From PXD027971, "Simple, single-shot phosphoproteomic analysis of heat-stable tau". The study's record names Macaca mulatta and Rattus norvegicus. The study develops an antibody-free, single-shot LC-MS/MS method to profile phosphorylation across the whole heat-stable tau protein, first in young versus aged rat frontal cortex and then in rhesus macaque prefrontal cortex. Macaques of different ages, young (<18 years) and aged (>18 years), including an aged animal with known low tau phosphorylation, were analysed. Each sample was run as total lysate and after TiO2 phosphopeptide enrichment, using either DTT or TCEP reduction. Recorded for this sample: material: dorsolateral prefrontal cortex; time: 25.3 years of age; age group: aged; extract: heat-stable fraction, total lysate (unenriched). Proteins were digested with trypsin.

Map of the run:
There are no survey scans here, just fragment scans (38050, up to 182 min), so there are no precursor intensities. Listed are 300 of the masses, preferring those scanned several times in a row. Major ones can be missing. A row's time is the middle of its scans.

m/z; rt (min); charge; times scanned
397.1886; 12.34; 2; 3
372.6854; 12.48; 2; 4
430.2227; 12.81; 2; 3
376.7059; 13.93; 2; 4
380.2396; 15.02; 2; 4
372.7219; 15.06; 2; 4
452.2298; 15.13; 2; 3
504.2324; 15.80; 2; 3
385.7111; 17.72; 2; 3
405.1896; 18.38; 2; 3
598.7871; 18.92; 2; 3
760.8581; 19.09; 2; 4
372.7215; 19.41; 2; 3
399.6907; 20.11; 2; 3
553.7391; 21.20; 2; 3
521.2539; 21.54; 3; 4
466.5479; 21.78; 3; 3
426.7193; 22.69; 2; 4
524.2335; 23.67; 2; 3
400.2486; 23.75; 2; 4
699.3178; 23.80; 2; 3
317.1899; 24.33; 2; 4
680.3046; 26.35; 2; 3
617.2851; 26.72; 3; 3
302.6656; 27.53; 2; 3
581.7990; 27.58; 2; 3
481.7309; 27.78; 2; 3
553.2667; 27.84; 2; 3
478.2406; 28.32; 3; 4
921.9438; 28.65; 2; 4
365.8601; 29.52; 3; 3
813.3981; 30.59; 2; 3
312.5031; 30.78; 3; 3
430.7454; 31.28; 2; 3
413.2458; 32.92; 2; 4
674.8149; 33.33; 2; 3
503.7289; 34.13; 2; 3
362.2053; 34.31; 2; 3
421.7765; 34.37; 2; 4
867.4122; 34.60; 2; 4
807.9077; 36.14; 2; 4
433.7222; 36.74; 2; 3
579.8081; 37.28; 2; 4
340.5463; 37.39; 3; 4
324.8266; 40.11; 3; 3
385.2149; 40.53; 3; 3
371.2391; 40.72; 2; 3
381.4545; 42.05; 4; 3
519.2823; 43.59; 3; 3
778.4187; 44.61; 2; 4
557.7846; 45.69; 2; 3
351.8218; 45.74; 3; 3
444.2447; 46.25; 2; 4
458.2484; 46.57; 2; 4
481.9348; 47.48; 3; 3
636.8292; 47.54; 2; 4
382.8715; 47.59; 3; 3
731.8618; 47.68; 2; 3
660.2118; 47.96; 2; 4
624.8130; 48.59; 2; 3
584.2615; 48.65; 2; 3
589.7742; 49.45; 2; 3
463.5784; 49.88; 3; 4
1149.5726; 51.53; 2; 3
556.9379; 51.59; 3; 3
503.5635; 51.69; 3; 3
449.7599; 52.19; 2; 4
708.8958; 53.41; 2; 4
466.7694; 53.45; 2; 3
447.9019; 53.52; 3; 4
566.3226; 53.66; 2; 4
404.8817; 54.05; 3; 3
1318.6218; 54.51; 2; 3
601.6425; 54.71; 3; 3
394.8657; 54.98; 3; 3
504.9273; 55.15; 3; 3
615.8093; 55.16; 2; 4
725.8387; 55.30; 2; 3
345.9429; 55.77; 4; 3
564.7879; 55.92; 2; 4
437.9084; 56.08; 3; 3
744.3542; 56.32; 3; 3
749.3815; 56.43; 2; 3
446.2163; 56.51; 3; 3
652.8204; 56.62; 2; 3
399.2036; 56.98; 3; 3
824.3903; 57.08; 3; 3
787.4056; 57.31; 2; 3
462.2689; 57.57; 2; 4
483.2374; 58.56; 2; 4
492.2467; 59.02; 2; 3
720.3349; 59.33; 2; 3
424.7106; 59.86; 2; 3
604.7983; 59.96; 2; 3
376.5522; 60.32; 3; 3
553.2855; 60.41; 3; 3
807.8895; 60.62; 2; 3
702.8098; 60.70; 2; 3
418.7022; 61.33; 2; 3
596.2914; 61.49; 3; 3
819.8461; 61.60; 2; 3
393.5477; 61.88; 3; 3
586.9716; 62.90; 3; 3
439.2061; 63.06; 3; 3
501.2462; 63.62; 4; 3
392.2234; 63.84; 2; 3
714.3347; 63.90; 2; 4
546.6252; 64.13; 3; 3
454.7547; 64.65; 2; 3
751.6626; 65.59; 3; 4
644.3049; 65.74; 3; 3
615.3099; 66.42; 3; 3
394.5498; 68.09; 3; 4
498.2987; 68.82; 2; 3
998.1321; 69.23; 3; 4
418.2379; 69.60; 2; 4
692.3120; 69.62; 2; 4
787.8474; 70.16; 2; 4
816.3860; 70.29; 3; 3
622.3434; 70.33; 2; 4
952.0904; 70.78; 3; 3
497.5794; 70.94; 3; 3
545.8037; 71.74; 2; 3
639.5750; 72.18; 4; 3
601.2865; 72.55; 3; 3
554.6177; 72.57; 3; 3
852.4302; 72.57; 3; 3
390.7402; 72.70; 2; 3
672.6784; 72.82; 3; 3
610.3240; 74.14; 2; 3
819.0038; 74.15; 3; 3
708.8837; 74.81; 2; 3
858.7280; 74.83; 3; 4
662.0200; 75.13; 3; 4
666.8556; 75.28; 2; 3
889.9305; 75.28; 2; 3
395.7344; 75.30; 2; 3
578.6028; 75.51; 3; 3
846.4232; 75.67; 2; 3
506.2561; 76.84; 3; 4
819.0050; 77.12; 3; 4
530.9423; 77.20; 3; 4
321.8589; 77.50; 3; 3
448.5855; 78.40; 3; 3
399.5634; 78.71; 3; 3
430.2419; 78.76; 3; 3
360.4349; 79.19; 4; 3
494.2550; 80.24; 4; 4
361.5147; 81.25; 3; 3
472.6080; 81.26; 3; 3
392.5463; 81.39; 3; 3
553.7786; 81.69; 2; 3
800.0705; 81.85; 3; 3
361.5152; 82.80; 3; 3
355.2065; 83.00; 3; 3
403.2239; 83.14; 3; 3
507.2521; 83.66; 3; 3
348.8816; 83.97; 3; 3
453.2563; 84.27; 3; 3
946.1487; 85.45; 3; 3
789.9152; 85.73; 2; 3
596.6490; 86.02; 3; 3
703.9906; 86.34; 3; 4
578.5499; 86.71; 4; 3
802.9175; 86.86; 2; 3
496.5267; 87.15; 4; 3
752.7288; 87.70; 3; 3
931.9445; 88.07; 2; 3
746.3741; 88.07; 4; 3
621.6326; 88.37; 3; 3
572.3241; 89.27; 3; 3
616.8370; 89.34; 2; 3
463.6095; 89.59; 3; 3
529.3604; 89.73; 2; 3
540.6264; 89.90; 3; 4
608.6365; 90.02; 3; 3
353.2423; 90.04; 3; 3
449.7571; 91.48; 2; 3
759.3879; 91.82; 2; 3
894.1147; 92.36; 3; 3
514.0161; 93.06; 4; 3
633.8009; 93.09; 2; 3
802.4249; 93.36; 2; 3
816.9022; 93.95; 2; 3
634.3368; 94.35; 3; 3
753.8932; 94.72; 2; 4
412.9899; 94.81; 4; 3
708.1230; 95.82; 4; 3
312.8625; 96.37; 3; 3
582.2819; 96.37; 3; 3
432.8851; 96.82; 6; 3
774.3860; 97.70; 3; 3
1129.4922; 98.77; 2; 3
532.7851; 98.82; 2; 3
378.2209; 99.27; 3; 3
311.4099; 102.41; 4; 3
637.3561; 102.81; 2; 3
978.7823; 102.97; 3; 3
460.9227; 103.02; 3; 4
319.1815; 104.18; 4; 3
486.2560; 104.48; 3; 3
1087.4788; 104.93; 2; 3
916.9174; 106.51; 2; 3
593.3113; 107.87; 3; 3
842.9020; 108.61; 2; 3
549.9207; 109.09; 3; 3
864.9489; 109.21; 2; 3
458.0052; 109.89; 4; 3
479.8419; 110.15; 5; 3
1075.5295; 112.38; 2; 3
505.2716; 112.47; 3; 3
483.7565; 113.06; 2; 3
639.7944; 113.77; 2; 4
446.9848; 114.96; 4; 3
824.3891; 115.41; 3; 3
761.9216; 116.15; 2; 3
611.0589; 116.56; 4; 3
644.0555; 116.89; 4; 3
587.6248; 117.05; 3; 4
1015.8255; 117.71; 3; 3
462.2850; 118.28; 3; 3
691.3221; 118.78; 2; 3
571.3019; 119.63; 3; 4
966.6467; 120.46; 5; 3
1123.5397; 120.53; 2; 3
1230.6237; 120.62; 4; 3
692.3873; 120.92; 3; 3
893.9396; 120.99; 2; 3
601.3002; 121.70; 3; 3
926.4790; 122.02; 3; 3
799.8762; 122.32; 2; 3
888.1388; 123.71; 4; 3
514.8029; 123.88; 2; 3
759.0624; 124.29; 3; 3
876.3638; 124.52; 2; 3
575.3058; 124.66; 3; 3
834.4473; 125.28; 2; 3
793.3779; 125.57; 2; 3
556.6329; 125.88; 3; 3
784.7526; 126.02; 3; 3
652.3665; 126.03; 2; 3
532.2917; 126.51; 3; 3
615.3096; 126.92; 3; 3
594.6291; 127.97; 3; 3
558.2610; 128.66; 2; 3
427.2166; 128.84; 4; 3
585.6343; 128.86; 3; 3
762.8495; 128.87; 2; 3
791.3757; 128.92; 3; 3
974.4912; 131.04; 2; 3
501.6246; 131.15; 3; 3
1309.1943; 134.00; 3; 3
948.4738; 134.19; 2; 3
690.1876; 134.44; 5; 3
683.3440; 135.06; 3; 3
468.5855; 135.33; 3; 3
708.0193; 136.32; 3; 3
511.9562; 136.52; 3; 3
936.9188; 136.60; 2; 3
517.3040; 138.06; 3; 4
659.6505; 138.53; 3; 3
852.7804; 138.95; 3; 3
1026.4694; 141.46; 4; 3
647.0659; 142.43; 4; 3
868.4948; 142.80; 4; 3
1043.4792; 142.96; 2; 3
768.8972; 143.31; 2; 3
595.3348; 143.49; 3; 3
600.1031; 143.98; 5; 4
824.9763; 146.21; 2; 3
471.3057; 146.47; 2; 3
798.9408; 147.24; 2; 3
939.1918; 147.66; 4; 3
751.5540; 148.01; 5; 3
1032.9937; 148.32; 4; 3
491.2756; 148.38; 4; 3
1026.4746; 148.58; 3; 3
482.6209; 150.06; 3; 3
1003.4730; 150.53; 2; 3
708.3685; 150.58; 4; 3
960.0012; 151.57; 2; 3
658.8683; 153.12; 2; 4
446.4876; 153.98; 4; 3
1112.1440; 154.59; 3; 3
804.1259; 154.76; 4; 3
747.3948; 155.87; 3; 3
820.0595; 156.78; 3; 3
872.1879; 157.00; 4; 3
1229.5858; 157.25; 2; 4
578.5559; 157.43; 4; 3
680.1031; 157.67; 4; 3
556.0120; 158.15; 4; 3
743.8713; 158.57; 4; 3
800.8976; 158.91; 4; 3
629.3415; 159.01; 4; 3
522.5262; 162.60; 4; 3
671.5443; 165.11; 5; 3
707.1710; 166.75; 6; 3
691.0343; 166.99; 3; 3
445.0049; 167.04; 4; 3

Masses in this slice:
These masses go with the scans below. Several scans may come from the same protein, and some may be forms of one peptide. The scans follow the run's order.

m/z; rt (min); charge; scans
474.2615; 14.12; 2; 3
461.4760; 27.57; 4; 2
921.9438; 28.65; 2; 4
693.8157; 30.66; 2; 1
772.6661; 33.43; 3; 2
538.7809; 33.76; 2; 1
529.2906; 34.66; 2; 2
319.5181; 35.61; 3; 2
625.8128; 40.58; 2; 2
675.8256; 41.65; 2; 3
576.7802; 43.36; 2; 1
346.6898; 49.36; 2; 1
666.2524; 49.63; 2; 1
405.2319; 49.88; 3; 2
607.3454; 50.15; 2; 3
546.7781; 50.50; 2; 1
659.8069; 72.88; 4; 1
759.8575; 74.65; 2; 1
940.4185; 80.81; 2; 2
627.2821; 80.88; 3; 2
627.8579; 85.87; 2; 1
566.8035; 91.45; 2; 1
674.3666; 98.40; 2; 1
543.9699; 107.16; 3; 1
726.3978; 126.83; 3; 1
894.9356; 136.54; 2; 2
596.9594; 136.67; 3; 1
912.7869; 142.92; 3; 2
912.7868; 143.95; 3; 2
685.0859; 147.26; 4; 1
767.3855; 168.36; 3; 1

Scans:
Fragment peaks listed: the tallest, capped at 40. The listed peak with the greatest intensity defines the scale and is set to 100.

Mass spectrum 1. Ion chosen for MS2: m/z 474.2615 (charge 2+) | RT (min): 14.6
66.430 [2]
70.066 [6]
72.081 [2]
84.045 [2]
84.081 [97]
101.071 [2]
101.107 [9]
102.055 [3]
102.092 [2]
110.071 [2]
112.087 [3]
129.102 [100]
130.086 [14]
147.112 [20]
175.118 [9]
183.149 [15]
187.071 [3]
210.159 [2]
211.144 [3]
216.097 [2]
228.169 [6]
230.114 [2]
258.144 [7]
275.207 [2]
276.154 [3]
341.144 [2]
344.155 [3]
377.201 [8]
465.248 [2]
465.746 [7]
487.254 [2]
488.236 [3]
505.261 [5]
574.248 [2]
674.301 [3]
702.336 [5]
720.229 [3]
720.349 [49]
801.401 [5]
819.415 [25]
Possible peptides: {"KVSQQTEK": 0.99}
Marked peaks: imm V = 72.081; imm E-H2O = 84.045; imm K-NH3 = 84.081; imm Q = 101.071; a(1) = 101.107; imm E = 102.055; y(1)-H2O = 129.102; y(1)-NH3 = 130.086; y(1) = 147.112; b(2)-H2O = 210.159; b(2)-NH3 = 211.144; internal SQ = 216.097; b(2) = 228.169; internal QT = 230.114; y(2)-H2O = 258.144; y(2) = 276.154; internal SQQ = 344.155; y(3) = 377.201; parent-NH3^2 = 465.746; y(4)-H2O = 487.254; y(4)-NH3 = 488.236; y(4) = 505.261; y(6)-H2O = 702.336; y(6) = 720.349; b(7) = 801.401; y(7) = 819.415

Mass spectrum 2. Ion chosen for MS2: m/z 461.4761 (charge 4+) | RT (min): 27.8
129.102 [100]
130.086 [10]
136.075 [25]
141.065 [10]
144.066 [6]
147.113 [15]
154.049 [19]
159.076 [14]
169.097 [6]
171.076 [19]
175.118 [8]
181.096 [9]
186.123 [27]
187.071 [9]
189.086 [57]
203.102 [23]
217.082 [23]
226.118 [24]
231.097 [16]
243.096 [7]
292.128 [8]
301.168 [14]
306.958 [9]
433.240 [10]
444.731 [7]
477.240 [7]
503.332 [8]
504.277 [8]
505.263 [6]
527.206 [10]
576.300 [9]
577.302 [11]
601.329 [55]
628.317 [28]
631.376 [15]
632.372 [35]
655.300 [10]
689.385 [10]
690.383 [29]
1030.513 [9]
Possible peptides: {"SEGEGKPQGEDKPASQAK": 0.90}
Marked peaks: y(1)-H2O = 129.102; y(1)-NH3 = 130.086; y(1) = 147.113; a(2) = 189.086; b(2) = 217.082; y(6)^2 = 301.168; y(4) = 433.240; y(5) = 504.277; internal PQGED = 527.206; y(6) = 601.329; y(12)^2 = 628.317; internal PQGEDK = 655.300; y(10) = 1030.513

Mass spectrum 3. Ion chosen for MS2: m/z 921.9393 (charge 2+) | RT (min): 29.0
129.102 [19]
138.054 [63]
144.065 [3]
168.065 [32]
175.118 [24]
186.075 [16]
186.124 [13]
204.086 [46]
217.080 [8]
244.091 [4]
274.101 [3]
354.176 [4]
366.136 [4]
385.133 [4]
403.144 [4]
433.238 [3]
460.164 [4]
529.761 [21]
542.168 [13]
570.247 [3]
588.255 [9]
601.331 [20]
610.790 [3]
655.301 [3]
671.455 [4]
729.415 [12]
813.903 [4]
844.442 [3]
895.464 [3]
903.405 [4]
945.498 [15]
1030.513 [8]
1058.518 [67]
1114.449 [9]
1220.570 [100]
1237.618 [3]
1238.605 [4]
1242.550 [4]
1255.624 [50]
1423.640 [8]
Same neutral mass as scan 2, in a different charge state. The peaks in common include scan 2's b(2), y(4), y(6) and y(10).
Possible peptides: {"SEGEGKPQGEDKPASQAK": 0.90}
Marked peaks: y(1)-H2O = 129.102; b(2) = 217.080; internal GEG = 244.091; b(3) = 274.101; b(4)-H2O = 385.133; b(4) = 403.144; y(4) = 433.238; b(5) = 460.164; b(6)-H2O = 570.247; b(6) = 588.255; y(6) = 601.331; internal PQGEDK = 655.301; y(7) = 729.415; y(16)^2 = 813.903; y(8) = 844.442; y(10) = 1030.513; b(11) = 1114.449; y(12)-H2O = 1237.618; y(12)-NH3 = 1238.605; b(12) = 1242.550; y(12) = 1255.624

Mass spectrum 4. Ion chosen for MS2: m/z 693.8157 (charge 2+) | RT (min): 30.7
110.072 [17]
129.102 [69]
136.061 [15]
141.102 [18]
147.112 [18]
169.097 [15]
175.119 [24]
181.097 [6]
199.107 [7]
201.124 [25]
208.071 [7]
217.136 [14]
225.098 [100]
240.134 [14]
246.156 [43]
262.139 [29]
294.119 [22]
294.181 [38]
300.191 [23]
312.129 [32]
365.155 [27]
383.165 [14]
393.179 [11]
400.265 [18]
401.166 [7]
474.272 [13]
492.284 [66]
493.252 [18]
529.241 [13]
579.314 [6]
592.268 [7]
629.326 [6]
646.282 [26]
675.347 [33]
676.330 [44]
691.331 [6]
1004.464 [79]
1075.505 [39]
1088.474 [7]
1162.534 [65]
Possible peptides: {"SHSAPSEVGSSDAR": 0.99}
Marked peaks: imm H = 110.072; internal AP-CO = 141.102; internal AP = 169.097; y(1) = 175.119; b(2) = 225.098; y(2) = 246.156; b(3)-H2O = 294.119; b(3) = 312.129; b(4)-H2O = 365.155; b(4) = 383.165; y(6) = 592.268; y(7) = 691.331; y(10) = 1004.464; y(11) = 1075.505; y(12) = 1162.534

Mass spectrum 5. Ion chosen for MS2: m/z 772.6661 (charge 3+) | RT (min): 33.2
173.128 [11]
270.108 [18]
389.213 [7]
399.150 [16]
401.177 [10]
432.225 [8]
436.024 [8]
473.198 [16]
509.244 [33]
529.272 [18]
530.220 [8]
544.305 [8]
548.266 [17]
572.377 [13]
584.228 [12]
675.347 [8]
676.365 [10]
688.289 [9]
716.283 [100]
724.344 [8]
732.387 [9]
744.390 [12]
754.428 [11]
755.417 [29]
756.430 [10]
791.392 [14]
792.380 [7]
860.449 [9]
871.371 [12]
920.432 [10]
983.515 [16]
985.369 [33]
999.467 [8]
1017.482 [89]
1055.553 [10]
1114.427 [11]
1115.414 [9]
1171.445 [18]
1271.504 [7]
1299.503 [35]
Possible peptides: {"REDEGEPGDEGQPEDKGSQEK": 0.99}
Marked peaks: internal PGD = 270.108; internal EPGD = 399.150; b(3) = 401.177; y(9)^2 = 509.244; b(4) = 530.220; y(5) = 548.266; internal PGDEGQ = 584.228; y(6) = 676.365; a(6) = 688.289; b(6) = 716.283; y(7) = 791.392; y(8) = 920.432; y(9)-H2O = 999.467; y(9) = 1017.482; b(10) = 1114.427; b(11) = 1171.445; a(12) = 1271.504; b(12) = 1299.503

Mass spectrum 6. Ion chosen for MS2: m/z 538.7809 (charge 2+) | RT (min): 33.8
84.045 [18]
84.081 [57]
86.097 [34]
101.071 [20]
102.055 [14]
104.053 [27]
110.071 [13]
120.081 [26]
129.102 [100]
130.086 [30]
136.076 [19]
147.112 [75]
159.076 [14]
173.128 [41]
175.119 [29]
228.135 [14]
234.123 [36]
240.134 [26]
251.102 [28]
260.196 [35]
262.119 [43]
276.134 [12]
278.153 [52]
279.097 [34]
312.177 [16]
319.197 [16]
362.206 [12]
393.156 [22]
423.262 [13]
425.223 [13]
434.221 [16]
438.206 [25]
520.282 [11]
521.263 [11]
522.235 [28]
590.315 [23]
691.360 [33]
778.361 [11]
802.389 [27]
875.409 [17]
Possible peptides: {"GTVQTGVDTAK": 0.99}
Marked peaks: imm Q-NH3 = 84.045; imm K-NH3 = 84.081; imm Q = 101.071; y(1)-H2O = 129.102; y(1)-NH3 = 130.086; y(1) = 147.112; b(2) = 159.076; b(3)-H2O = 240.134; y(3) = 319.197; y(4) = 434.221; y(6) = 590.315; y(7) = 691.360; y(8)-NH3 = 802.389

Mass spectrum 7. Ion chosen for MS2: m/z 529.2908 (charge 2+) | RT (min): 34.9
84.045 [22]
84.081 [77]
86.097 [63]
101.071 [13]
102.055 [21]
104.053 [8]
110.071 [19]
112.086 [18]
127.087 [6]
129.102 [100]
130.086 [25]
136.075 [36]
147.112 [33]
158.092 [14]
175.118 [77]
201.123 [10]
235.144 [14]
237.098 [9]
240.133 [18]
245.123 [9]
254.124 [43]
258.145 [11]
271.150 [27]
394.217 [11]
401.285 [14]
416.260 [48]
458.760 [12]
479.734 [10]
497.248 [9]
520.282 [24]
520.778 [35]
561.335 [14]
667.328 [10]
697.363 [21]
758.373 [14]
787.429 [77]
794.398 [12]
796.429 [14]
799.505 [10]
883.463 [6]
Possible peptides: {"NRPETVVSR": 0.99}
Marked peaks: imm E-H2O = 84.045; imm E = 102.055; imm R-NH3 = 112.086; y(1)-NH3 = 158.092; y(1) = 175.118; y(2)-NH3 = 245.123; b(2)-NH3 = 254.124; b(2) = 271.150; y(7)^2 = 394.217; b(4) = 497.248; parent-H2O^2 = 520.282; parent-NH3^2 = 520.778; y(5) = 561.335; b(6) = 697.363; y(7) = 787.429; b(7) = 796.429; b(8) = 883.463

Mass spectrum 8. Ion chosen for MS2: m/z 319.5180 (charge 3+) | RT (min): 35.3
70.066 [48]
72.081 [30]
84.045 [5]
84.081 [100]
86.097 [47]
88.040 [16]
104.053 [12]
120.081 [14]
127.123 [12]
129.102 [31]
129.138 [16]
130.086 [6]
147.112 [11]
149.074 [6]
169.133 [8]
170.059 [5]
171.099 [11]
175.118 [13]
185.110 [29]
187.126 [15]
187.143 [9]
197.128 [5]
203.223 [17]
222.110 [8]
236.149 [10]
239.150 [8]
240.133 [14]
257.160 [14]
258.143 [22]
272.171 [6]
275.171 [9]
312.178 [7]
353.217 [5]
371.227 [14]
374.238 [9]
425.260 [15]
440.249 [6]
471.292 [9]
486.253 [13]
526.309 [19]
Possible peptides: {"KELDPVQK": 0.99}
Marked peaks: imm P = 70.066; imm V = 72.081; imm E-H2O = 84.045; imm K-NH3 = 84.081; imm L/I = 86.097; imm D = 88.040; y(1)-H2O = 129.102; y(1)-NH3 = 130.086; y(1) = 147.112; y(4)^2 = 236.149; b(2)-H2O = 240.133; y(2)-H2O = 257.160; b(2) = 258.143; y(2) = 275.171; b(3)-H2O = 353.217; b(3) = 371.227; y(3) = 374.238; y(4) = 471.292; b(4) = 486.253

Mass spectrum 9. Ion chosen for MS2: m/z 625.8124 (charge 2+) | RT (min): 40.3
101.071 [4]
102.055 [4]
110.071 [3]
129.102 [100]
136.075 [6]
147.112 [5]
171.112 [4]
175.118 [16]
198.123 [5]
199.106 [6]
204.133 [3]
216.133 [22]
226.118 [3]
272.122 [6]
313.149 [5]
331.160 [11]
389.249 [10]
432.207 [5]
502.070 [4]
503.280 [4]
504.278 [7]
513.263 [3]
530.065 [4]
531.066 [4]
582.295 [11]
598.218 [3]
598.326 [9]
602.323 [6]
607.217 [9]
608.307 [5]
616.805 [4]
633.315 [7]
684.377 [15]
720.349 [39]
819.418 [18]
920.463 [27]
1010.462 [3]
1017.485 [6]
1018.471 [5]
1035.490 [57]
Possible peptides: {"SKDTVSEDTIR": 0.99}
Marked peaks: imm E = 102.055; y(1) = 175.118; b(2)-H2O = 198.123; b(2)-NH3 = 199.106; b(2) = 216.133; b(3)-H2O = 313.149; b(3) = 331.160; y(3) = 389.249; b(4) = 432.207; y(4) = 504.278; b(5)-H2O = 513.263; y(10)^2 = 582.295; parent-H2O^2 = 616.805; y(5) = 633.315; y(6) = 720.349; y(7) = 819.418; y(8) = 920.463; y(9)-H2O = 1017.485; y(9)-NH3 = 1018.471; y(9) = 1035.490

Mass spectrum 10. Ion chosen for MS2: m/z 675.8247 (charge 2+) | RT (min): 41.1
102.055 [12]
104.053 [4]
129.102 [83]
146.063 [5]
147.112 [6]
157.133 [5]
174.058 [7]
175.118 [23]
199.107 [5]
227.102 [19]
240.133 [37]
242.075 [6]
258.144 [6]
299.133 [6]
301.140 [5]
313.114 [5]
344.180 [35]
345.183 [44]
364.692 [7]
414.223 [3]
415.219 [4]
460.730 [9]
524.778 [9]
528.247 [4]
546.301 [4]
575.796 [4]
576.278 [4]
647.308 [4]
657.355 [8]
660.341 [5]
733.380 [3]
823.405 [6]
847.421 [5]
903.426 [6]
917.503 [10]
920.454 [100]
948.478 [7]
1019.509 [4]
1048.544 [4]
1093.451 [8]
Possible peptides: {"[+42.0106]-MEKPYNKNER": 0.99}
Marked peaks: imm E = 102.055; imm M = 104.053; a(1) = 146.063; b(1) = 174.058; y(1) = 175.118; y(7)^2 = 460.730; y(8)^2 = 524.778; b(4) = 528.247; y(4) = 546.301; y(5) = 660.341; y(6) = 823.405; y(7)-NH3 = 903.426; y(7) = 920.454; y(8) = 1048.544

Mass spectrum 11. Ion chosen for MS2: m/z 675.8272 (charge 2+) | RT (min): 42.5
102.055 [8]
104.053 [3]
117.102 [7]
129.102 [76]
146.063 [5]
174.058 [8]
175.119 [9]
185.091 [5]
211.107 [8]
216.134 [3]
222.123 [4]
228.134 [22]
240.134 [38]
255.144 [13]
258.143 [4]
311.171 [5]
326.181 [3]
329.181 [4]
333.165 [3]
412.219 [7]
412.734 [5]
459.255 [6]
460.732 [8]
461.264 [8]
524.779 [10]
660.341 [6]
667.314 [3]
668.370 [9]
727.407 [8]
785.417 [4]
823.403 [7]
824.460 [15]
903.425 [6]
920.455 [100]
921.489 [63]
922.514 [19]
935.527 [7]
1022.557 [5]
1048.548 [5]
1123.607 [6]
The same precursor as scan 10. The peaks in common include that scan's b(1), y(1), y(5), y(6), y(7), y(7)^2, y(8) and y(8)^2.
Possible peptides: {"[+42.0106]-MEKPYNKNER": 0.99}
Marked peaks: imm E = 102.055; imm M = 104.053; a(1) = 146.063; b(1) = 174.058; y(1) = 175.119; y(7)^2 = 460.732; y(8)^2 = 524.779; y(5) = 660.341; parent-NH3^2 = 667.314; y(6) = 823.403; y(7)-NH3 = 903.425; y(7) = 920.455; y(8) = 1048.548
Likely also present: VQTTPPPAVQGQK, charge 2, m/z 675.87; its peaks: b(2) = 228.134; b(3) = 329.181; y(7) = 727.407; y(8) = 824.460; y(10) = 1022.557; y(11) = 1123.607

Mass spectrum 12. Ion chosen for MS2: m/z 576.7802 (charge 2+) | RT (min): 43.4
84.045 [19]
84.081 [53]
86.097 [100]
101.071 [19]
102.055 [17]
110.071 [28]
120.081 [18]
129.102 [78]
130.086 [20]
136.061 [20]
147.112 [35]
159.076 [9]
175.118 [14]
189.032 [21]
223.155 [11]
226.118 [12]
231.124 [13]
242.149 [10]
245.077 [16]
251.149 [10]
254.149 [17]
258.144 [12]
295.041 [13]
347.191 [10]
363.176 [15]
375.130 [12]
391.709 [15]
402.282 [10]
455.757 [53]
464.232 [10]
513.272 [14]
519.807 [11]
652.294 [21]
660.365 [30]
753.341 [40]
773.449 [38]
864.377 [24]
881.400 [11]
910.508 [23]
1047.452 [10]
Possible peptides: {"GTIQTGMDTTK": 0.99}
Marked peaks: imm Q-NH3 = 84.045; imm K-NH3 = 84.081; imm L/I = 86.097; imm Q = 101.071; y(1)-H2O = 129.102; y(1)-NH3 = 130.086; y(1) = 147.112; b(2) = 159.076; b(3)-H2O = 254.149; y(4) = 464.232; y(6) = 652.294; y(7) = 753.341; y(8)-NH3 = 864.377; y(8) = 881.400
Likely also present: DKHIEEVRK, charge 2, m/z 577.32; its peaks: y(3) = 402.282; y(5) = 660.365; y(6) = 773.449; y(7) = 910.508

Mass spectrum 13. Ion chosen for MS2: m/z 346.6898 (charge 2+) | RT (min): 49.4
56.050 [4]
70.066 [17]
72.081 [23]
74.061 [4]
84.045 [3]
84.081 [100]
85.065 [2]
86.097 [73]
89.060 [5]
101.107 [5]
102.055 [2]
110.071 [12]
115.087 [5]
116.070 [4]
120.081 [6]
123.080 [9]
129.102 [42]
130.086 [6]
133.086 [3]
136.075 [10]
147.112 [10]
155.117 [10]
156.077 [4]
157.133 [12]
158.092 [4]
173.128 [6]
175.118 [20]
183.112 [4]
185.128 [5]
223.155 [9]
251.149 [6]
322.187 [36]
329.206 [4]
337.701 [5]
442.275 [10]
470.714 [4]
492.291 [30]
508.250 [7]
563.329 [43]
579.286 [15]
Possible peptides: no confident match

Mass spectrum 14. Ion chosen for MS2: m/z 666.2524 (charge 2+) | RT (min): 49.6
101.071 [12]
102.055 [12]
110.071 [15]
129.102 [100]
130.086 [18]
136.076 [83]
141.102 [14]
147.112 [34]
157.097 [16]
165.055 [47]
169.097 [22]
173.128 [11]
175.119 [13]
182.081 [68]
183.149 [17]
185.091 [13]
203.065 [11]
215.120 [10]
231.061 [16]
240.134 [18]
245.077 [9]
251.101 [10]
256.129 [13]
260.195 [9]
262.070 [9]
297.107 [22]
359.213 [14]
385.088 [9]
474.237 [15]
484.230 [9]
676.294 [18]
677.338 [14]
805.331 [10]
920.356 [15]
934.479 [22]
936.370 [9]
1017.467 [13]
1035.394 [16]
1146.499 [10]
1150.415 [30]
Possible peptides: {"KVMDSDEDDDY": 0.99}
Marked peaks: imm E = 102.055; imm Y = 136.076; y(1) = 182.081; y(2) = 297.107; b(3) = 359.213; b(4) = 474.237; b(6) = 676.294; b(7) = 805.331; b(8) = 920.356; b(9) = 1035.394; b(10) = 1150.415

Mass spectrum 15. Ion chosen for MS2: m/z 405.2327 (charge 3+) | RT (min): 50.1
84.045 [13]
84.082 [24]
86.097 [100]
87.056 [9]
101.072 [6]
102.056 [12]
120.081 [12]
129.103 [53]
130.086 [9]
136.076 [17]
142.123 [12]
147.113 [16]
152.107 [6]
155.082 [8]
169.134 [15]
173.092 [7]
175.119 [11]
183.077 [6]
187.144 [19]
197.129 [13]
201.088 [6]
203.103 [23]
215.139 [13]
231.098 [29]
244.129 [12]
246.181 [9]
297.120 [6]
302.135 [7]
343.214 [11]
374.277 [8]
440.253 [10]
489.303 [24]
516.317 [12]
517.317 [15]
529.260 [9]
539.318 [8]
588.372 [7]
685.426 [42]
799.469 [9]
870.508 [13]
Possible peptides: {"LTEANPVDKVK": 0.99}
Marked peaks: imm E-H2O = 84.045; imm K-NH3 = 84.082; imm L/I = 86.097; imm N = 87.056; imm E = 102.056; y(1)-H2O = 129.103; y(1)-NH3 = 130.086; y(1) = 147.113; internal EA-CO = 173.092; internal EA-H2O = 183.077; a(2) = 187.144; b(2)-H2O = 197.129; internal EA = 201.088; internal TE-CO = 203.103; b(2) = 215.139; internal TE = 231.098; internal DK = 244.129; y(2) = 246.181; internal TEA = 302.135; y(6)^2 = 343.214; y(3) = 374.277; internal PVDK = 440.253; y(4) = 489.303; b(5) = 529.260; internal PVDKV = 539.318; y(5) = 588.372; y(6) = 685.426; y(7) = 799.469; y(8) = 870.508

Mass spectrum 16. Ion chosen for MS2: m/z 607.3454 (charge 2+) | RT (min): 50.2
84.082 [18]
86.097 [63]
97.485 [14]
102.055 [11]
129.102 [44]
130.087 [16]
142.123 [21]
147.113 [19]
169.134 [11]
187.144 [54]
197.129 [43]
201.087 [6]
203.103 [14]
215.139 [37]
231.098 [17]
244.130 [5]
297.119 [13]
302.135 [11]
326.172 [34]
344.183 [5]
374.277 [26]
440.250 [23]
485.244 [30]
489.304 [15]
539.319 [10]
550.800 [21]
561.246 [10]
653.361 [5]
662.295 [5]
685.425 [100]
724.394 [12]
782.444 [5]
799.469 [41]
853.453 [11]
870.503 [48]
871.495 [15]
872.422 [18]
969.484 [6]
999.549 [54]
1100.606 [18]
The same neutral mass as scan 15, in a different charge state and at about the same time. Recurring here: that scan's b(2), y(1), y(3), y(4), y(6), y(7) and y(8).
Possible peptides: {"LTEANPVDKVK": 0.99}
Marked peaks: imm K-NH3 = 84.082; imm L/I = 86.097; imm E = 102.055; y(1)-H2O = 129.102; y(1)-NH3 = 130.087; y(1) = 147.113; a(2) = 187.144; b(2)-H2O = 197.129; internal EA = 201.087; internal TE-CO = 203.103; b(2) = 215.139; internal TE = 231.098; internal DK = 244.130; internal TEA = 302.135; b(3)-H2O = 326.172; b(3) = 344.183; y(3) = 374.277; internal PVDK = 440.250; y(4) = 489.304; internal PVDKV = 539.319; y(10)^2 = 550.800; y(6) = 685.425; y(7)-NH3 = 782.444; y(7) = 799.469; y(8) = 870.503; y(9) = 999.549; y(10) = 1100.606

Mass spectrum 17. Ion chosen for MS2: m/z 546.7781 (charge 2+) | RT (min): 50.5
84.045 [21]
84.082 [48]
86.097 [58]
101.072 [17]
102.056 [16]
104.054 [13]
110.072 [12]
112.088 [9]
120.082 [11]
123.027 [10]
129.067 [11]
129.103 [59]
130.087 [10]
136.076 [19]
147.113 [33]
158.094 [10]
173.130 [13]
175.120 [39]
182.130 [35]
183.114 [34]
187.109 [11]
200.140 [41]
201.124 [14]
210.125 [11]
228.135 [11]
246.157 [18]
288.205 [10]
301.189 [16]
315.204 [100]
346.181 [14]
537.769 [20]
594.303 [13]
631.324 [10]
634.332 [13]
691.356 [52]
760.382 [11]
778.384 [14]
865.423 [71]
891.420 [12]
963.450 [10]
Possible peptides: {"QVSSPSFANR": 0.90}
Marked peaks: imm Q-NH3 = 84.045; a(1) = 101.072; imm R-NH3 = 112.088; imm F = 120.082; y(1)-NH3 = 158.094; y(1) = 175.120; a(2) = 200.140; b(2)-H2O = 210.125; b(2) = 228.135; y(6)^2 = 346.181; parent-H2O^2 = 537.769; y(5) = 594.303; y(6) = 691.356; y(7)-H2O = 760.382; y(7) = 778.384; y(8) = 865.423

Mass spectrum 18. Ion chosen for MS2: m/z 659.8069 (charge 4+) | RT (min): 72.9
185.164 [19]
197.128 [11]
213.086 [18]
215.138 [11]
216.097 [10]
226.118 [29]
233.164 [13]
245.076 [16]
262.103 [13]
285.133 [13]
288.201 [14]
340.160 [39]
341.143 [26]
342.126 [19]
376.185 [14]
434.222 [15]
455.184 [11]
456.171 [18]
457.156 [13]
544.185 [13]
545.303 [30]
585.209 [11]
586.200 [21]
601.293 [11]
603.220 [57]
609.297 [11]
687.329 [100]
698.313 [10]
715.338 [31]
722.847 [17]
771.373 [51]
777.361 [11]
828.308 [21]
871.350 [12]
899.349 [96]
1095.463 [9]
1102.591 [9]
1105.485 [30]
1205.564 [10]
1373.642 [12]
Possible peptides: {"FHPDTDDAPVPAPAGDQKEVDASEK": 0.90}
Marked peaks: internal PAG = 226.118; b(2) = 285.133; internal PAGD = 341.143; y(4) = 434.222; internal PDTDD = 544.185; y(13)^2 = 687.329; y(14)^2 = 722.847; y(15)^2 = 771.373; y(7) = 777.361; b(7) = 828.308; a(8) = 871.350; b(8) = 899.349; b(10) = 1095.463; y(11) = 1205.564; y(13) = 1373.642

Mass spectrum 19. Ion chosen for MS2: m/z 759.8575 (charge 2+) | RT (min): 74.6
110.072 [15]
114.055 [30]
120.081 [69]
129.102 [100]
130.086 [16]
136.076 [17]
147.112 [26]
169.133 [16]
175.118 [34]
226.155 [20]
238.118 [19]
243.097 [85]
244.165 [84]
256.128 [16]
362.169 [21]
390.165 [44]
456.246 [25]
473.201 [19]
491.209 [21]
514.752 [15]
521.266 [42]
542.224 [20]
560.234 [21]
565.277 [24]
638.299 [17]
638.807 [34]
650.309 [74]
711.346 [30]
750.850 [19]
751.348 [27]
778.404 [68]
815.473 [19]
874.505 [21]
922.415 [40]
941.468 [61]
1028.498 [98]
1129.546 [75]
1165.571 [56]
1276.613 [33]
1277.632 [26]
Possible peptides: {"[+42.0106]-AEFTSYKETASSR": 0.99}
Marked peaks: b(1) = 114.055; imm F = 120.081; imm Y = 136.076; y(1) = 175.118; b(2) = 243.097; a(3) = 362.169; b(3) = 390.165; b(4)-H2O = 473.201; b(4) = 491.209; y(9)^2 = 514.752; y(5) = 521.266; b(5)-H2O = 560.234; y(10)^2 = 565.277; y(11)^2 = 638.807; y(6) = 650.309; parent-H2O^2 = 750.850; parent-NH3^2 = 751.348; y(7) = 778.404; y(8) = 941.468; y(9) = 1028.498; y(10) = 1129.546; y(11) = 1276.613

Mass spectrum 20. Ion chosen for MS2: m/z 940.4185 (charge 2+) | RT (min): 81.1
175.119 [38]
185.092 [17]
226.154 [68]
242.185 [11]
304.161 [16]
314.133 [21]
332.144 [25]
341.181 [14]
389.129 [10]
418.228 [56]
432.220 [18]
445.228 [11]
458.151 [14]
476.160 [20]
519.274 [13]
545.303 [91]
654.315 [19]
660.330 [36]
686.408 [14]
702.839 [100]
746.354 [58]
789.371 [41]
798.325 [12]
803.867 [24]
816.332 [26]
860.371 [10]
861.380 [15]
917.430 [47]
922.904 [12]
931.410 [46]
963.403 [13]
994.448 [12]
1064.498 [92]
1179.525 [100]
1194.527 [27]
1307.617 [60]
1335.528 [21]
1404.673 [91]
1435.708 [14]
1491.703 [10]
Possible peptides: {"GTDDSPKDFQEDLQER": 0.99}
Marked peaks: y(1) = 175.119; internal SP = 185.092; internal PK = 226.154; y(2) = 304.161; internal PKD = 341.181; b(4) = 389.129; y(3) = 432.220; b(5)-H2O = 458.151; b(5) = 476.160; y(4) = 545.303; y(10)^2 = 654.315; y(5) = 660.330; y(11)^2 = 702.839; y(12)^2 = 746.354; y(6) = 789.371; b(8)-H2O = 798.325; y(13)^2 = 803.867; b(8) = 816.332; y(14)^2 = 861.380; y(7) = 917.430; parent-H2O^2 = 931.410; b(9) = 963.403; y(8) = 1064.498; y(9) = 1179.525; y(10) = 1307.617; b(12) = 1335.528; y(11) = 1404.673; y(12) = 1491.703
Likely also present: TTELKLEATQDMTPSSK, charge 2, m/z 940.47; its peaks: b(3) = 332.144; y(4) = 418.228; b(4) = 445.228; y(5) = 519.274; b(6) = 686.408; y(9) = 994.448; y(11) = 1194.527; y(13) = 1435.708

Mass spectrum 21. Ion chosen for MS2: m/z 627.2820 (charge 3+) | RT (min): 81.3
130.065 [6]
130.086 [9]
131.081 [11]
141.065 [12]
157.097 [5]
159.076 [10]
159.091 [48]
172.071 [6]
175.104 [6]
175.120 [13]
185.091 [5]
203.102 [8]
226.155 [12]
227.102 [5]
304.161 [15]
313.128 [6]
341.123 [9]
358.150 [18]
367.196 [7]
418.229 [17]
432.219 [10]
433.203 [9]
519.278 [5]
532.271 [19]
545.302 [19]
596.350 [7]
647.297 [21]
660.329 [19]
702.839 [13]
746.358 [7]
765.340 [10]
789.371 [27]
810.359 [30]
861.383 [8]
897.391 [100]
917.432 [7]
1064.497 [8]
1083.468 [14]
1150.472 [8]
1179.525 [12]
Same neutral mass as scan 20, in a different charge state and at about the same time. The peaks in common include that scan's y(5), y(6), y(7), y(8), y(9), y(11)^2, y(12)^2 and y(14)^2.
Possible peptides: {"GTDDSPKDFQEDLQER": 0.99}
Marked peaks: a(2) = 131.081; b(2)-H2O = 141.065; b(2) = 159.076; y(1) = 175.120; y(2) = 304.161; y(3) = 432.219; y(4) = 545.302; y(5) = 660.329; y(11)^2 = 702.839; y(12)^2 = 746.358; y(6) = 789.371; y(14)^2 = 861.383; y(7) = 917.432; y(8) = 1064.497; y(9) = 1179.525

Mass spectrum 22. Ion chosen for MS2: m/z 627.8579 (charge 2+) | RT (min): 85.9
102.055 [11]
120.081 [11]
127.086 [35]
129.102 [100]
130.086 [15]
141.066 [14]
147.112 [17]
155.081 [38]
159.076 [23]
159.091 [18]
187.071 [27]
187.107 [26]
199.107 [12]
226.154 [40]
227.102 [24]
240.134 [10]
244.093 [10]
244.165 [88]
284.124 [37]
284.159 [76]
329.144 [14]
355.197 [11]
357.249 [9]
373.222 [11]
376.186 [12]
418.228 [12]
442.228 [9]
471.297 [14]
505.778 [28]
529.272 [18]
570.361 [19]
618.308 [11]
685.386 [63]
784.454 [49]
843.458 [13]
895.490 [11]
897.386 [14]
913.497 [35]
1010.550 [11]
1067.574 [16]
Possible peptides: {"PKFEVIEKPPA": 0.98}
Marked peaks: imm E = 102.055; imm F = 120.081; y(2) = 187.107; b(2) = 226.154; y(3) = 284.159; b(3) = 373.222; b(7) = 843.458

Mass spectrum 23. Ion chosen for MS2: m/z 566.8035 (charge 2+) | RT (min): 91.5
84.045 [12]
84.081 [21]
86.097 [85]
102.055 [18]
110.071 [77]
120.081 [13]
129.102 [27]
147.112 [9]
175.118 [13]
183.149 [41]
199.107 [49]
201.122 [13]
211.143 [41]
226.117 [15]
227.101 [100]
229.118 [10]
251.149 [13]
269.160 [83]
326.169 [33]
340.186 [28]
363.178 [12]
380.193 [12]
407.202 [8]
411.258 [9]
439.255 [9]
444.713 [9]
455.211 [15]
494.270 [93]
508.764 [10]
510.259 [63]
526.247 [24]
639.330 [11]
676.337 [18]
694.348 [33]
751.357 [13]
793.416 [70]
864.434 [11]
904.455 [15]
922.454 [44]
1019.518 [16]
Possible peptides: {"LPEVEAPQHL": 0.99}
Marked peaks: imm E-H2O = 84.045; imm L/I = 86.097; imm E = 102.055; imm H = 110.071; a(2) = 183.149; internal PE-CO = 199.107; internal EV-CO = 201.122; b(2) = 211.143; internal PQ = 226.117; internal PE = 227.101; internal EV = 229.118; y(2)-H2O = 251.149; y(2) = 269.160; internal PEV = 326.169; b(3) = 340.186; internal PQH = 363.178; y(3)-NH3 = 380.193; a(4) = 411.258; b(4) = 439.255; internal PEVE = 455.211; y(4) = 494.270; y(9)^2 = 510.259; internal PEVEA = 526.247; b(6) = 639.330; y(6)-H2O = 676.337; y(6) = 694.348; y(7) = 793.416; b(8) = 864.434; y(8)-H2O = 904.455; y(8) = 922.454; y(9) = 1019.518

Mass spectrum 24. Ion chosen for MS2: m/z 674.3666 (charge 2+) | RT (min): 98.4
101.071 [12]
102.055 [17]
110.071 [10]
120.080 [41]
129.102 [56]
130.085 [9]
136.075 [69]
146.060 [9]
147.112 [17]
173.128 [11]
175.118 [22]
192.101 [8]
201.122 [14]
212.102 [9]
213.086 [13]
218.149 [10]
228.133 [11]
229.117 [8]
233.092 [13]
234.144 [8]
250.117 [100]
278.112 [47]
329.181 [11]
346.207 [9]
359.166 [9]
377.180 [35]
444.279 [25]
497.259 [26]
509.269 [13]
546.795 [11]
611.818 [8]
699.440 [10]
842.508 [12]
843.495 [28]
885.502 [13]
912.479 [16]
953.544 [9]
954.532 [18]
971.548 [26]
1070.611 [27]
Possible peptides: {"NYVQGIN[+0.9840]LVQAK": 0.85}
Marked peaks: imm Q = 101.071; y(1)-H2O = 129.102; y(1)-NH3 = 130.085; imm Y = 136.075; y(1) = 147.112; y(2)-NH3 = 201.122; y(2) = 218.149; internal VQ = 228.133; internal IN[+0.9840] = 229.117; a(2) = 250.117; b(2) = 278.112; y(3)-NH3 = 329.181; y(3) = 346.207; b(3)-H2O = 359.166; b(3) = 377.180; y(8) = 843.495; y(9)-NH3 = 954.532; y(9) = 971.548; y(10) = 1070.611

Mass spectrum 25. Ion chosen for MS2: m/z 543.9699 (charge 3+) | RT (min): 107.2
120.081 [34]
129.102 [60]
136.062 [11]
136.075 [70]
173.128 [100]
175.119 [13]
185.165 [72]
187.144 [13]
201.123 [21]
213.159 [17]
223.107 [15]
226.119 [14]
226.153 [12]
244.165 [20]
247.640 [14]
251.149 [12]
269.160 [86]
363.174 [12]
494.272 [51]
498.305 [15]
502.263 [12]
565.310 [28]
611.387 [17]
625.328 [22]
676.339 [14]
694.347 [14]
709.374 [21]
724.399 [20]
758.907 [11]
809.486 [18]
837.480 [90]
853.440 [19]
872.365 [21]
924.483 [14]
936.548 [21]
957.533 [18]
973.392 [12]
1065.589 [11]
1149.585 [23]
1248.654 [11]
Compared with scan 23, this peptide measures about 497.30 Da heavier. Shared peaks include scan 23's y(2), y(4) and y(6). Moved by the same mass, divided by the ion's charge: scan 23's b(3) to 837.480 (b(7) here), b(4) to 936.548 (b(8) here), y(9)^2 to 758.907 (y(13)^2 here).
Possible peptides: {"LVERLPEVEAPQHL": 0.99}
Marked peaks: a(2) = 185.165; b(2) = 213.159; internal PQ = 226.119; y(4)^2 = 247.640; y(2)-H2O = 251.149; y(2) = 269.160; y(4) = 494.272; b(4) = 498.305; y(5) = 565.310; b(5) = 611.387; y(6)-H2O = 676.339; y(6) = 694.347; y(12)^2 = 709.374; y(13)^2 = 758.907; a(7) = 809.486; b(7) = 837.480; b(8) = 936.548; b(9) = 1065.589

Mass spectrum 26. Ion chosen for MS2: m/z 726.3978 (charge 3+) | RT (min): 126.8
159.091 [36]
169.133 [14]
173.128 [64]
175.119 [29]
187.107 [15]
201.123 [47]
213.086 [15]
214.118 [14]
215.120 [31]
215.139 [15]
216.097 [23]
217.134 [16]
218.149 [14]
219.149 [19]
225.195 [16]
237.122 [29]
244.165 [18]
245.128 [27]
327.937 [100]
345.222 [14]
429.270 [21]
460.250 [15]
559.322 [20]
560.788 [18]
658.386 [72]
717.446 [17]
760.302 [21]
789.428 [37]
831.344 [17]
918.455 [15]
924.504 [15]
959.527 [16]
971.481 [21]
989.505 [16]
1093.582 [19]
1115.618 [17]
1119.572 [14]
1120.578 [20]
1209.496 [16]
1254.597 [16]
Possible peptides: {"TVLTGTKDTVTTGLMGAVNVAK": 0.60}
Marked peaks: a(2) = 173.128; b(2) = 201.123; y(2) = 218.149; y(7) = 658.386; y(8) = 789.428; y(10) = 959.527

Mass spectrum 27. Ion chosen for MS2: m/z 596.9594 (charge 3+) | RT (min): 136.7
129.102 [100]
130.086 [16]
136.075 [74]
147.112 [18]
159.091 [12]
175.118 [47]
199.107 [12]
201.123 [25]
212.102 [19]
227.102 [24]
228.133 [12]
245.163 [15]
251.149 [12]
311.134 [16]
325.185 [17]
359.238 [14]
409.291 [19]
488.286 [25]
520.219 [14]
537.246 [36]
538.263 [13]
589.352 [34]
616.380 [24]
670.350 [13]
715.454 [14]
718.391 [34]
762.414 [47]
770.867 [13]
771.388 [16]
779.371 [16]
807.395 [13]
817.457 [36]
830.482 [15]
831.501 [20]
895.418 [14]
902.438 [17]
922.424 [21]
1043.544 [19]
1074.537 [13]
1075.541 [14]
Possible peptides: {"ESGMNLNPEVEGMLIR": 0.90}
Marked peaks: y(1) = 175.118; y(5) = 589.352; y(6) = 718.391; y(7) = 817.457; y(9) = 1043.544

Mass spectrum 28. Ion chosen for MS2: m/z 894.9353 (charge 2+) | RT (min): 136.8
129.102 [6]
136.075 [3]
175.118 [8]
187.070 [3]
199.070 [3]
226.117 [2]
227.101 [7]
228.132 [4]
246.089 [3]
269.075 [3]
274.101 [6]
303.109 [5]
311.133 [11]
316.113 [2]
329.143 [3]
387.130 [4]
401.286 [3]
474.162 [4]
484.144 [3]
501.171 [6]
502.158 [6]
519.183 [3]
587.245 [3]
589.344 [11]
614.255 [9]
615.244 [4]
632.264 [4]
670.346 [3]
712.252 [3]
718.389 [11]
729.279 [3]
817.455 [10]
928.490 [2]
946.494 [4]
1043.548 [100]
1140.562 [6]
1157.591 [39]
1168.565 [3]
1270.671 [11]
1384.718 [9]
The same neutral mass as scan 27, in a different charge state and at about the same time. Recurring here: scan 27's y(1), y(5), y(6), y(7) and y(9).
Possible peptides: {"ESGMNLNPEVEGMLIR": 0.99}
Marked peaks: y(1) = 175.118; internal EG = 187.070; b(2)-H2O = 199.070; internal PE = 227.101; internal NL = 228.132; internal MN = 246.089; b(3) = 274.101; internal GMN = 303.109; b(4)-H2O = 387.130; y(3) = 401.286; b(5)-H2O = 501.171; b(5)-NH3 = 502.158; b(5) = 519.183; y(5) = 589.344; b(6)-H2O = 614.255; b(6)-NH3 = 615.244; b(6) = 632.264; y(6) = 718.389; b(7)-NH3 = 729.279; y(7) = 817.455; y(8)-H2O = 928.490; y(8) = 946.494; y(9) = 1043.548; y(10)-NH3 = 1140.562; y(10) = 1157.591; y(11) = 1270.671; y(12) = 1384.718

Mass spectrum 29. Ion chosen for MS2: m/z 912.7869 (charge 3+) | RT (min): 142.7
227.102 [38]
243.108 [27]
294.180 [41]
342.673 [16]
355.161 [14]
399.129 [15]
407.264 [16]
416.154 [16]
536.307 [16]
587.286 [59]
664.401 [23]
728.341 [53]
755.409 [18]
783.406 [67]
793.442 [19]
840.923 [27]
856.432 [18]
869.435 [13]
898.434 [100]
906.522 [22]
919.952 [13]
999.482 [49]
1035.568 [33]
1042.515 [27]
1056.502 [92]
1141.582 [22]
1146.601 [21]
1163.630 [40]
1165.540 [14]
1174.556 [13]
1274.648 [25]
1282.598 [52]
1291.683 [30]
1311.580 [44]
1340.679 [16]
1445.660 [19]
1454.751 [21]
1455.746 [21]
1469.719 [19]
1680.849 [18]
Possible peptides: {"RQTSGGPVDTGPEYQQELEKELFK": 0.99}
Marked peaks: internal PE = 227.102; y(2) = 294.180; b(7)^2 = 342.673; y(3) = 407.264; y(4) = 536.307; b(6) = 587.286; y(5) = 664.401; a(8) = 755.409; b(8) = 783.406; y(6) = 793.442; y(13)^2 = 840.923; y(14)^2 = 869.435; b(9) = 898.434; y(7) = 906.522; y(15)^2 = 919.952; b(10) = 999.482; y(8) = 1035.568; b(11) = 1056.502; y(9)-NH3 = 1146.601; y(9) = 1163.630; b(21)^2 = 1165.540; y(10)-NH3 = 1274.648; b(13) = 1282.598; y(10) = 1291.683; b(14) = 1445.660; y(11) = 1454.751; y(11) iso1 = 1455.746; y(13) = 1680.849

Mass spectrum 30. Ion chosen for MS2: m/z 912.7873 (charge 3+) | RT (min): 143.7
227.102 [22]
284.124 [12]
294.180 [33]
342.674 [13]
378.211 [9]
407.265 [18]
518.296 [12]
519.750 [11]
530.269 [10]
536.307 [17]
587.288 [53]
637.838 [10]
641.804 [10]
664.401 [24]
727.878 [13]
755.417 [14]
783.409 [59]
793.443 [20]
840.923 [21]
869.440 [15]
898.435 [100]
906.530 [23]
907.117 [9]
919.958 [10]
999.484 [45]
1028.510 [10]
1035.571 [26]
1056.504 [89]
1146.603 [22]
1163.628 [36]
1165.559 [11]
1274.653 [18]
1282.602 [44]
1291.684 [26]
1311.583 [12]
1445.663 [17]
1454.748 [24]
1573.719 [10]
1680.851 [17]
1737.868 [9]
Same precursor as scan 29. Recurring here: that scan's y(8), y(9), y(10), y(11), y(13), y(13)^2, y(14)^2 and y(15)^2.
Possible peptides: {"RQTSGGPVDTGPEYQQELEKELFK": 0.99}
Marked peaks: internal PE = 227.102; internal GPE = 284.124; y(2) = 294.180; b(7)^2 = 342.674; y(3) = 407.265; y(4)-H2O = 518.296; b(11)-H2O^2 = 519.750; b(5) = 530.269; y(4) = 536.307; b(6) = 587.288; y(10)-NH3^2 = 637.838; b(13)^2 = 641.804; y(5) = 664.401; y(11)^2 = 727.878; a(8) = 755.417; b(8) = 783.409; y(6) = 793.443; y(13)^2 = 840.923; y(14)^2 = 869.440; b(9) = 898.435; y(7) = 906.530; parent-NH3^3 = 907.117; y(15)^2 = 919.958; b(10) = 999.484; a(11) = 1028.510; y(8) = 1035.571; b(11) = 1056.504; y(9)-NH3 = 1146.603; y(9) = 1163.628; y(10)-NH3 = 1274.653; b(13) = 1282.602; y(10) = 1291.684; b(14) = 1445.663; y(11) = 1454.748; b(15) = 1573.719; y(13) = 1680.851; y(14) = 1737.868

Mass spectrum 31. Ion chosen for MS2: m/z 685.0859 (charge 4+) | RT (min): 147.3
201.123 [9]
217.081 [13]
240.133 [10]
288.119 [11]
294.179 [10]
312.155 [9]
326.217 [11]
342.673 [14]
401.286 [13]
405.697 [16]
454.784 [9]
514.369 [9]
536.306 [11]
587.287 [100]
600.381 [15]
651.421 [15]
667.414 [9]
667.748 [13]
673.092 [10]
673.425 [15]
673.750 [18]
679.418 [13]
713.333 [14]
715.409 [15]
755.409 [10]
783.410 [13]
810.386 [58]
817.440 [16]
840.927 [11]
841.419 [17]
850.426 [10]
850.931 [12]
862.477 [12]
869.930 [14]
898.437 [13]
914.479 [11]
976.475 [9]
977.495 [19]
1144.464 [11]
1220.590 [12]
Possible peptides: {"RQTSGGPVDTGPEYQQ[+0.9840]ELEKELFK": 0.40, "RQTSGGPVDTGPEYQ[+0.9840]QELEKELFK": 0.40}
Same sequence; the site is what is uncertain.
Marked peaks for the leading candidate: y(2) = 294.179; internal PVD = 312.155; b(7)^2 = 342.673; y(4) = 536.306; b(6) = 587.287; a(8) = 755.409; b(8) = 783.410; y(13)^2 = 841.419; y(14)^2 = 869.930; b(9) = 898.437

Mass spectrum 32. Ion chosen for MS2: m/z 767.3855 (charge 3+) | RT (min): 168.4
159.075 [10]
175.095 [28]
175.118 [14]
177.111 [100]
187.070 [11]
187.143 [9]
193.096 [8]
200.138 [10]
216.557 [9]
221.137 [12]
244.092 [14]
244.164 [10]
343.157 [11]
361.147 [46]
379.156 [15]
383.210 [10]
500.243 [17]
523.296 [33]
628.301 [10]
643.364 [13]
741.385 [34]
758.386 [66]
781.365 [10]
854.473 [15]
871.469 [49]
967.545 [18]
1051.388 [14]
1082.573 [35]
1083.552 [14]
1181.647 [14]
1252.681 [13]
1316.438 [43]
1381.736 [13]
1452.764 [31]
Possible peptides: {"ADGYVDNLAEAVDLLLQHTDK": 0.99}
Marked peaks: a(2) = 159.075; b(2) = 187.070; b(3) = 244.092; internal DNL = 343.157; y(4) = 500.243; y(5) = 628.301; y(6) = 741.385; y(7) = 854.473; y(8) = 967.545; y(9) = 1082.573; y(10) = 1181.647; y(11) = 1252.681; y(12) = 1381.736; y(13) = 1452.764

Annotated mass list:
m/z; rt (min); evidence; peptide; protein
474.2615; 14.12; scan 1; KVSQQTEK; PDCD5
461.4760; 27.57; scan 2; SEGEGKPQGEDKPASQAK; TCEAL6
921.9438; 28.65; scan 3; SEGEGKPQGEDKPASQAK; TCEAL6
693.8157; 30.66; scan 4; SHSAPSEVGSSDAR; Leucine zipper protein 1 (G7MHG4)
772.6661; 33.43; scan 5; REDEGEPGDEGQPEDKGSQEK; TCEAL6
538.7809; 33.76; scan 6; GTVQTGVDTAK; PLIN4
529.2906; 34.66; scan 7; NRPETVVSR; Leucine zipper protein 1 (G7MHG4)
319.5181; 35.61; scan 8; KELDPVQK; ATP5PF
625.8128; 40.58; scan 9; SKDTVSEDTIR; MRRF
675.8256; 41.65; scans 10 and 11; [+42.0106]-MEKPYNKNER; TCEAL6
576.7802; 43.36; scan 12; GTIQTGMDTTK; PLIN4
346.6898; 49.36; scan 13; not assigned; -
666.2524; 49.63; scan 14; KVMDSDEDDDY; PDCD5
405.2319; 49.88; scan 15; LTEANPVDKVK; SLC25A10
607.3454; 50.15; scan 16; LTEANPVDKVK; SLC25A10
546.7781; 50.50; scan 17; QVSSPSFANR; Leucine zipper protein 1 (G7MHG4)
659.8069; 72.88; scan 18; FHPDTDDAPVPAPAGDQKEVDASEK; NUCB1
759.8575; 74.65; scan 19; [+42.0106]-AEFTSYKETASSR; Leucine zipper protein 1 (G7MHG4)
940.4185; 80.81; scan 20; GTDDSPKDFQEDLQER; TCEAL6
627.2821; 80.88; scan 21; GTDDSPKDFQEDLQER; TCEAL6
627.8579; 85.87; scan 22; PKFEVIEKPPA; ATP5PF
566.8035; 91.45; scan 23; LPEVEAPQHL; NUCB1
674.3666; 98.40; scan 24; NYVQGIN[+0.9840]LVQAK; SLC25A10
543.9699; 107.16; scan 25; LVERLPEVEAPQHL; NUCB1
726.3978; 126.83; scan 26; TVLTGTKDTVTTGLMGAVNVAK (uncertain); PLIN4, if the peptide is right
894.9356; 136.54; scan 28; ESGMNLNPEVEGMLIR; MRRF
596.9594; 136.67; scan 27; ESGMNLNPEVEGMLIR; MRRF
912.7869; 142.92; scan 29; RQTSGGPVDTGPEYQQELEKELFK; ATP5PF
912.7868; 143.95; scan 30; RQTSGGPVDTGPEYQQELEKELFK; ATP5PF
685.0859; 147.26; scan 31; RQTSGGPVDTGPEYQQ[+0.9840]ELEKELFK (only a guess); ATP5PF, if the peptide is right
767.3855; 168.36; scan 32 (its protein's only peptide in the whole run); ADGYVDNLAEAVDLLLQHTDK; LHPP (rests on one peptide)

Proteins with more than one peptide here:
- Scans 1 and 14: 2 peptides of Programmed cell death protein 5 (PDCD5, F6S8R2). These scans cover residues 98-105 and 115-125 of its 125 residues.
- Scans 2, 3, 5, 10, 11, 20 and 21: 4 peptides of Transcription elongation factor A like 6 (TCEAL6, F6V1R2). These scans cover residues 1-10, 48-68, 72-89 and 117-132 of its 200 residues.
- Scans 4, 7, 17 and 19: 4 peptides of Leucine zipper protein 1 (EGK_00358, G7MHG4). These scans cover residues 2-14, 420-429, 868-876 and 903-916 of its 1076 residues.
- Scans 6 and 12: 2 peptides of Perilipin 4 (PLIN4, F7FM35). These scans cover residues 384-394 and 895-905 of its 1349 residues. Scan 26 may belong here too.
- Scans 8, 22, 29 and 30: 3 peptides of ATP synthase peripheral stalk subunit F6, mitochondrial (ATP5PF, F7E138). These scans cover residues 42-49, 62-85 and 106-116 of its 116 residues. Scan 31 may belong here too.
- Scans 9, 27 and 28: 2 peptides of Ribosome-recycling factor, mitochondrial (MRRF, F6S9C1). These scans cover residues 238-253 and 296-306 of its 336 residues.
- Scans 15, 16 and 24: 2 peptides of Mitochondrial dicarboxylate carrier (SLC25A10, F7H0R4). These scans cover residues 134-144 and 151-162 of its 442 residues.
- Scans 18, 23 and 25: 3 peptides of Nucleobindin-1 (NUCB1, F6ZVE3). These scans cover residues 427-451 and 453-466 of its 466 residues.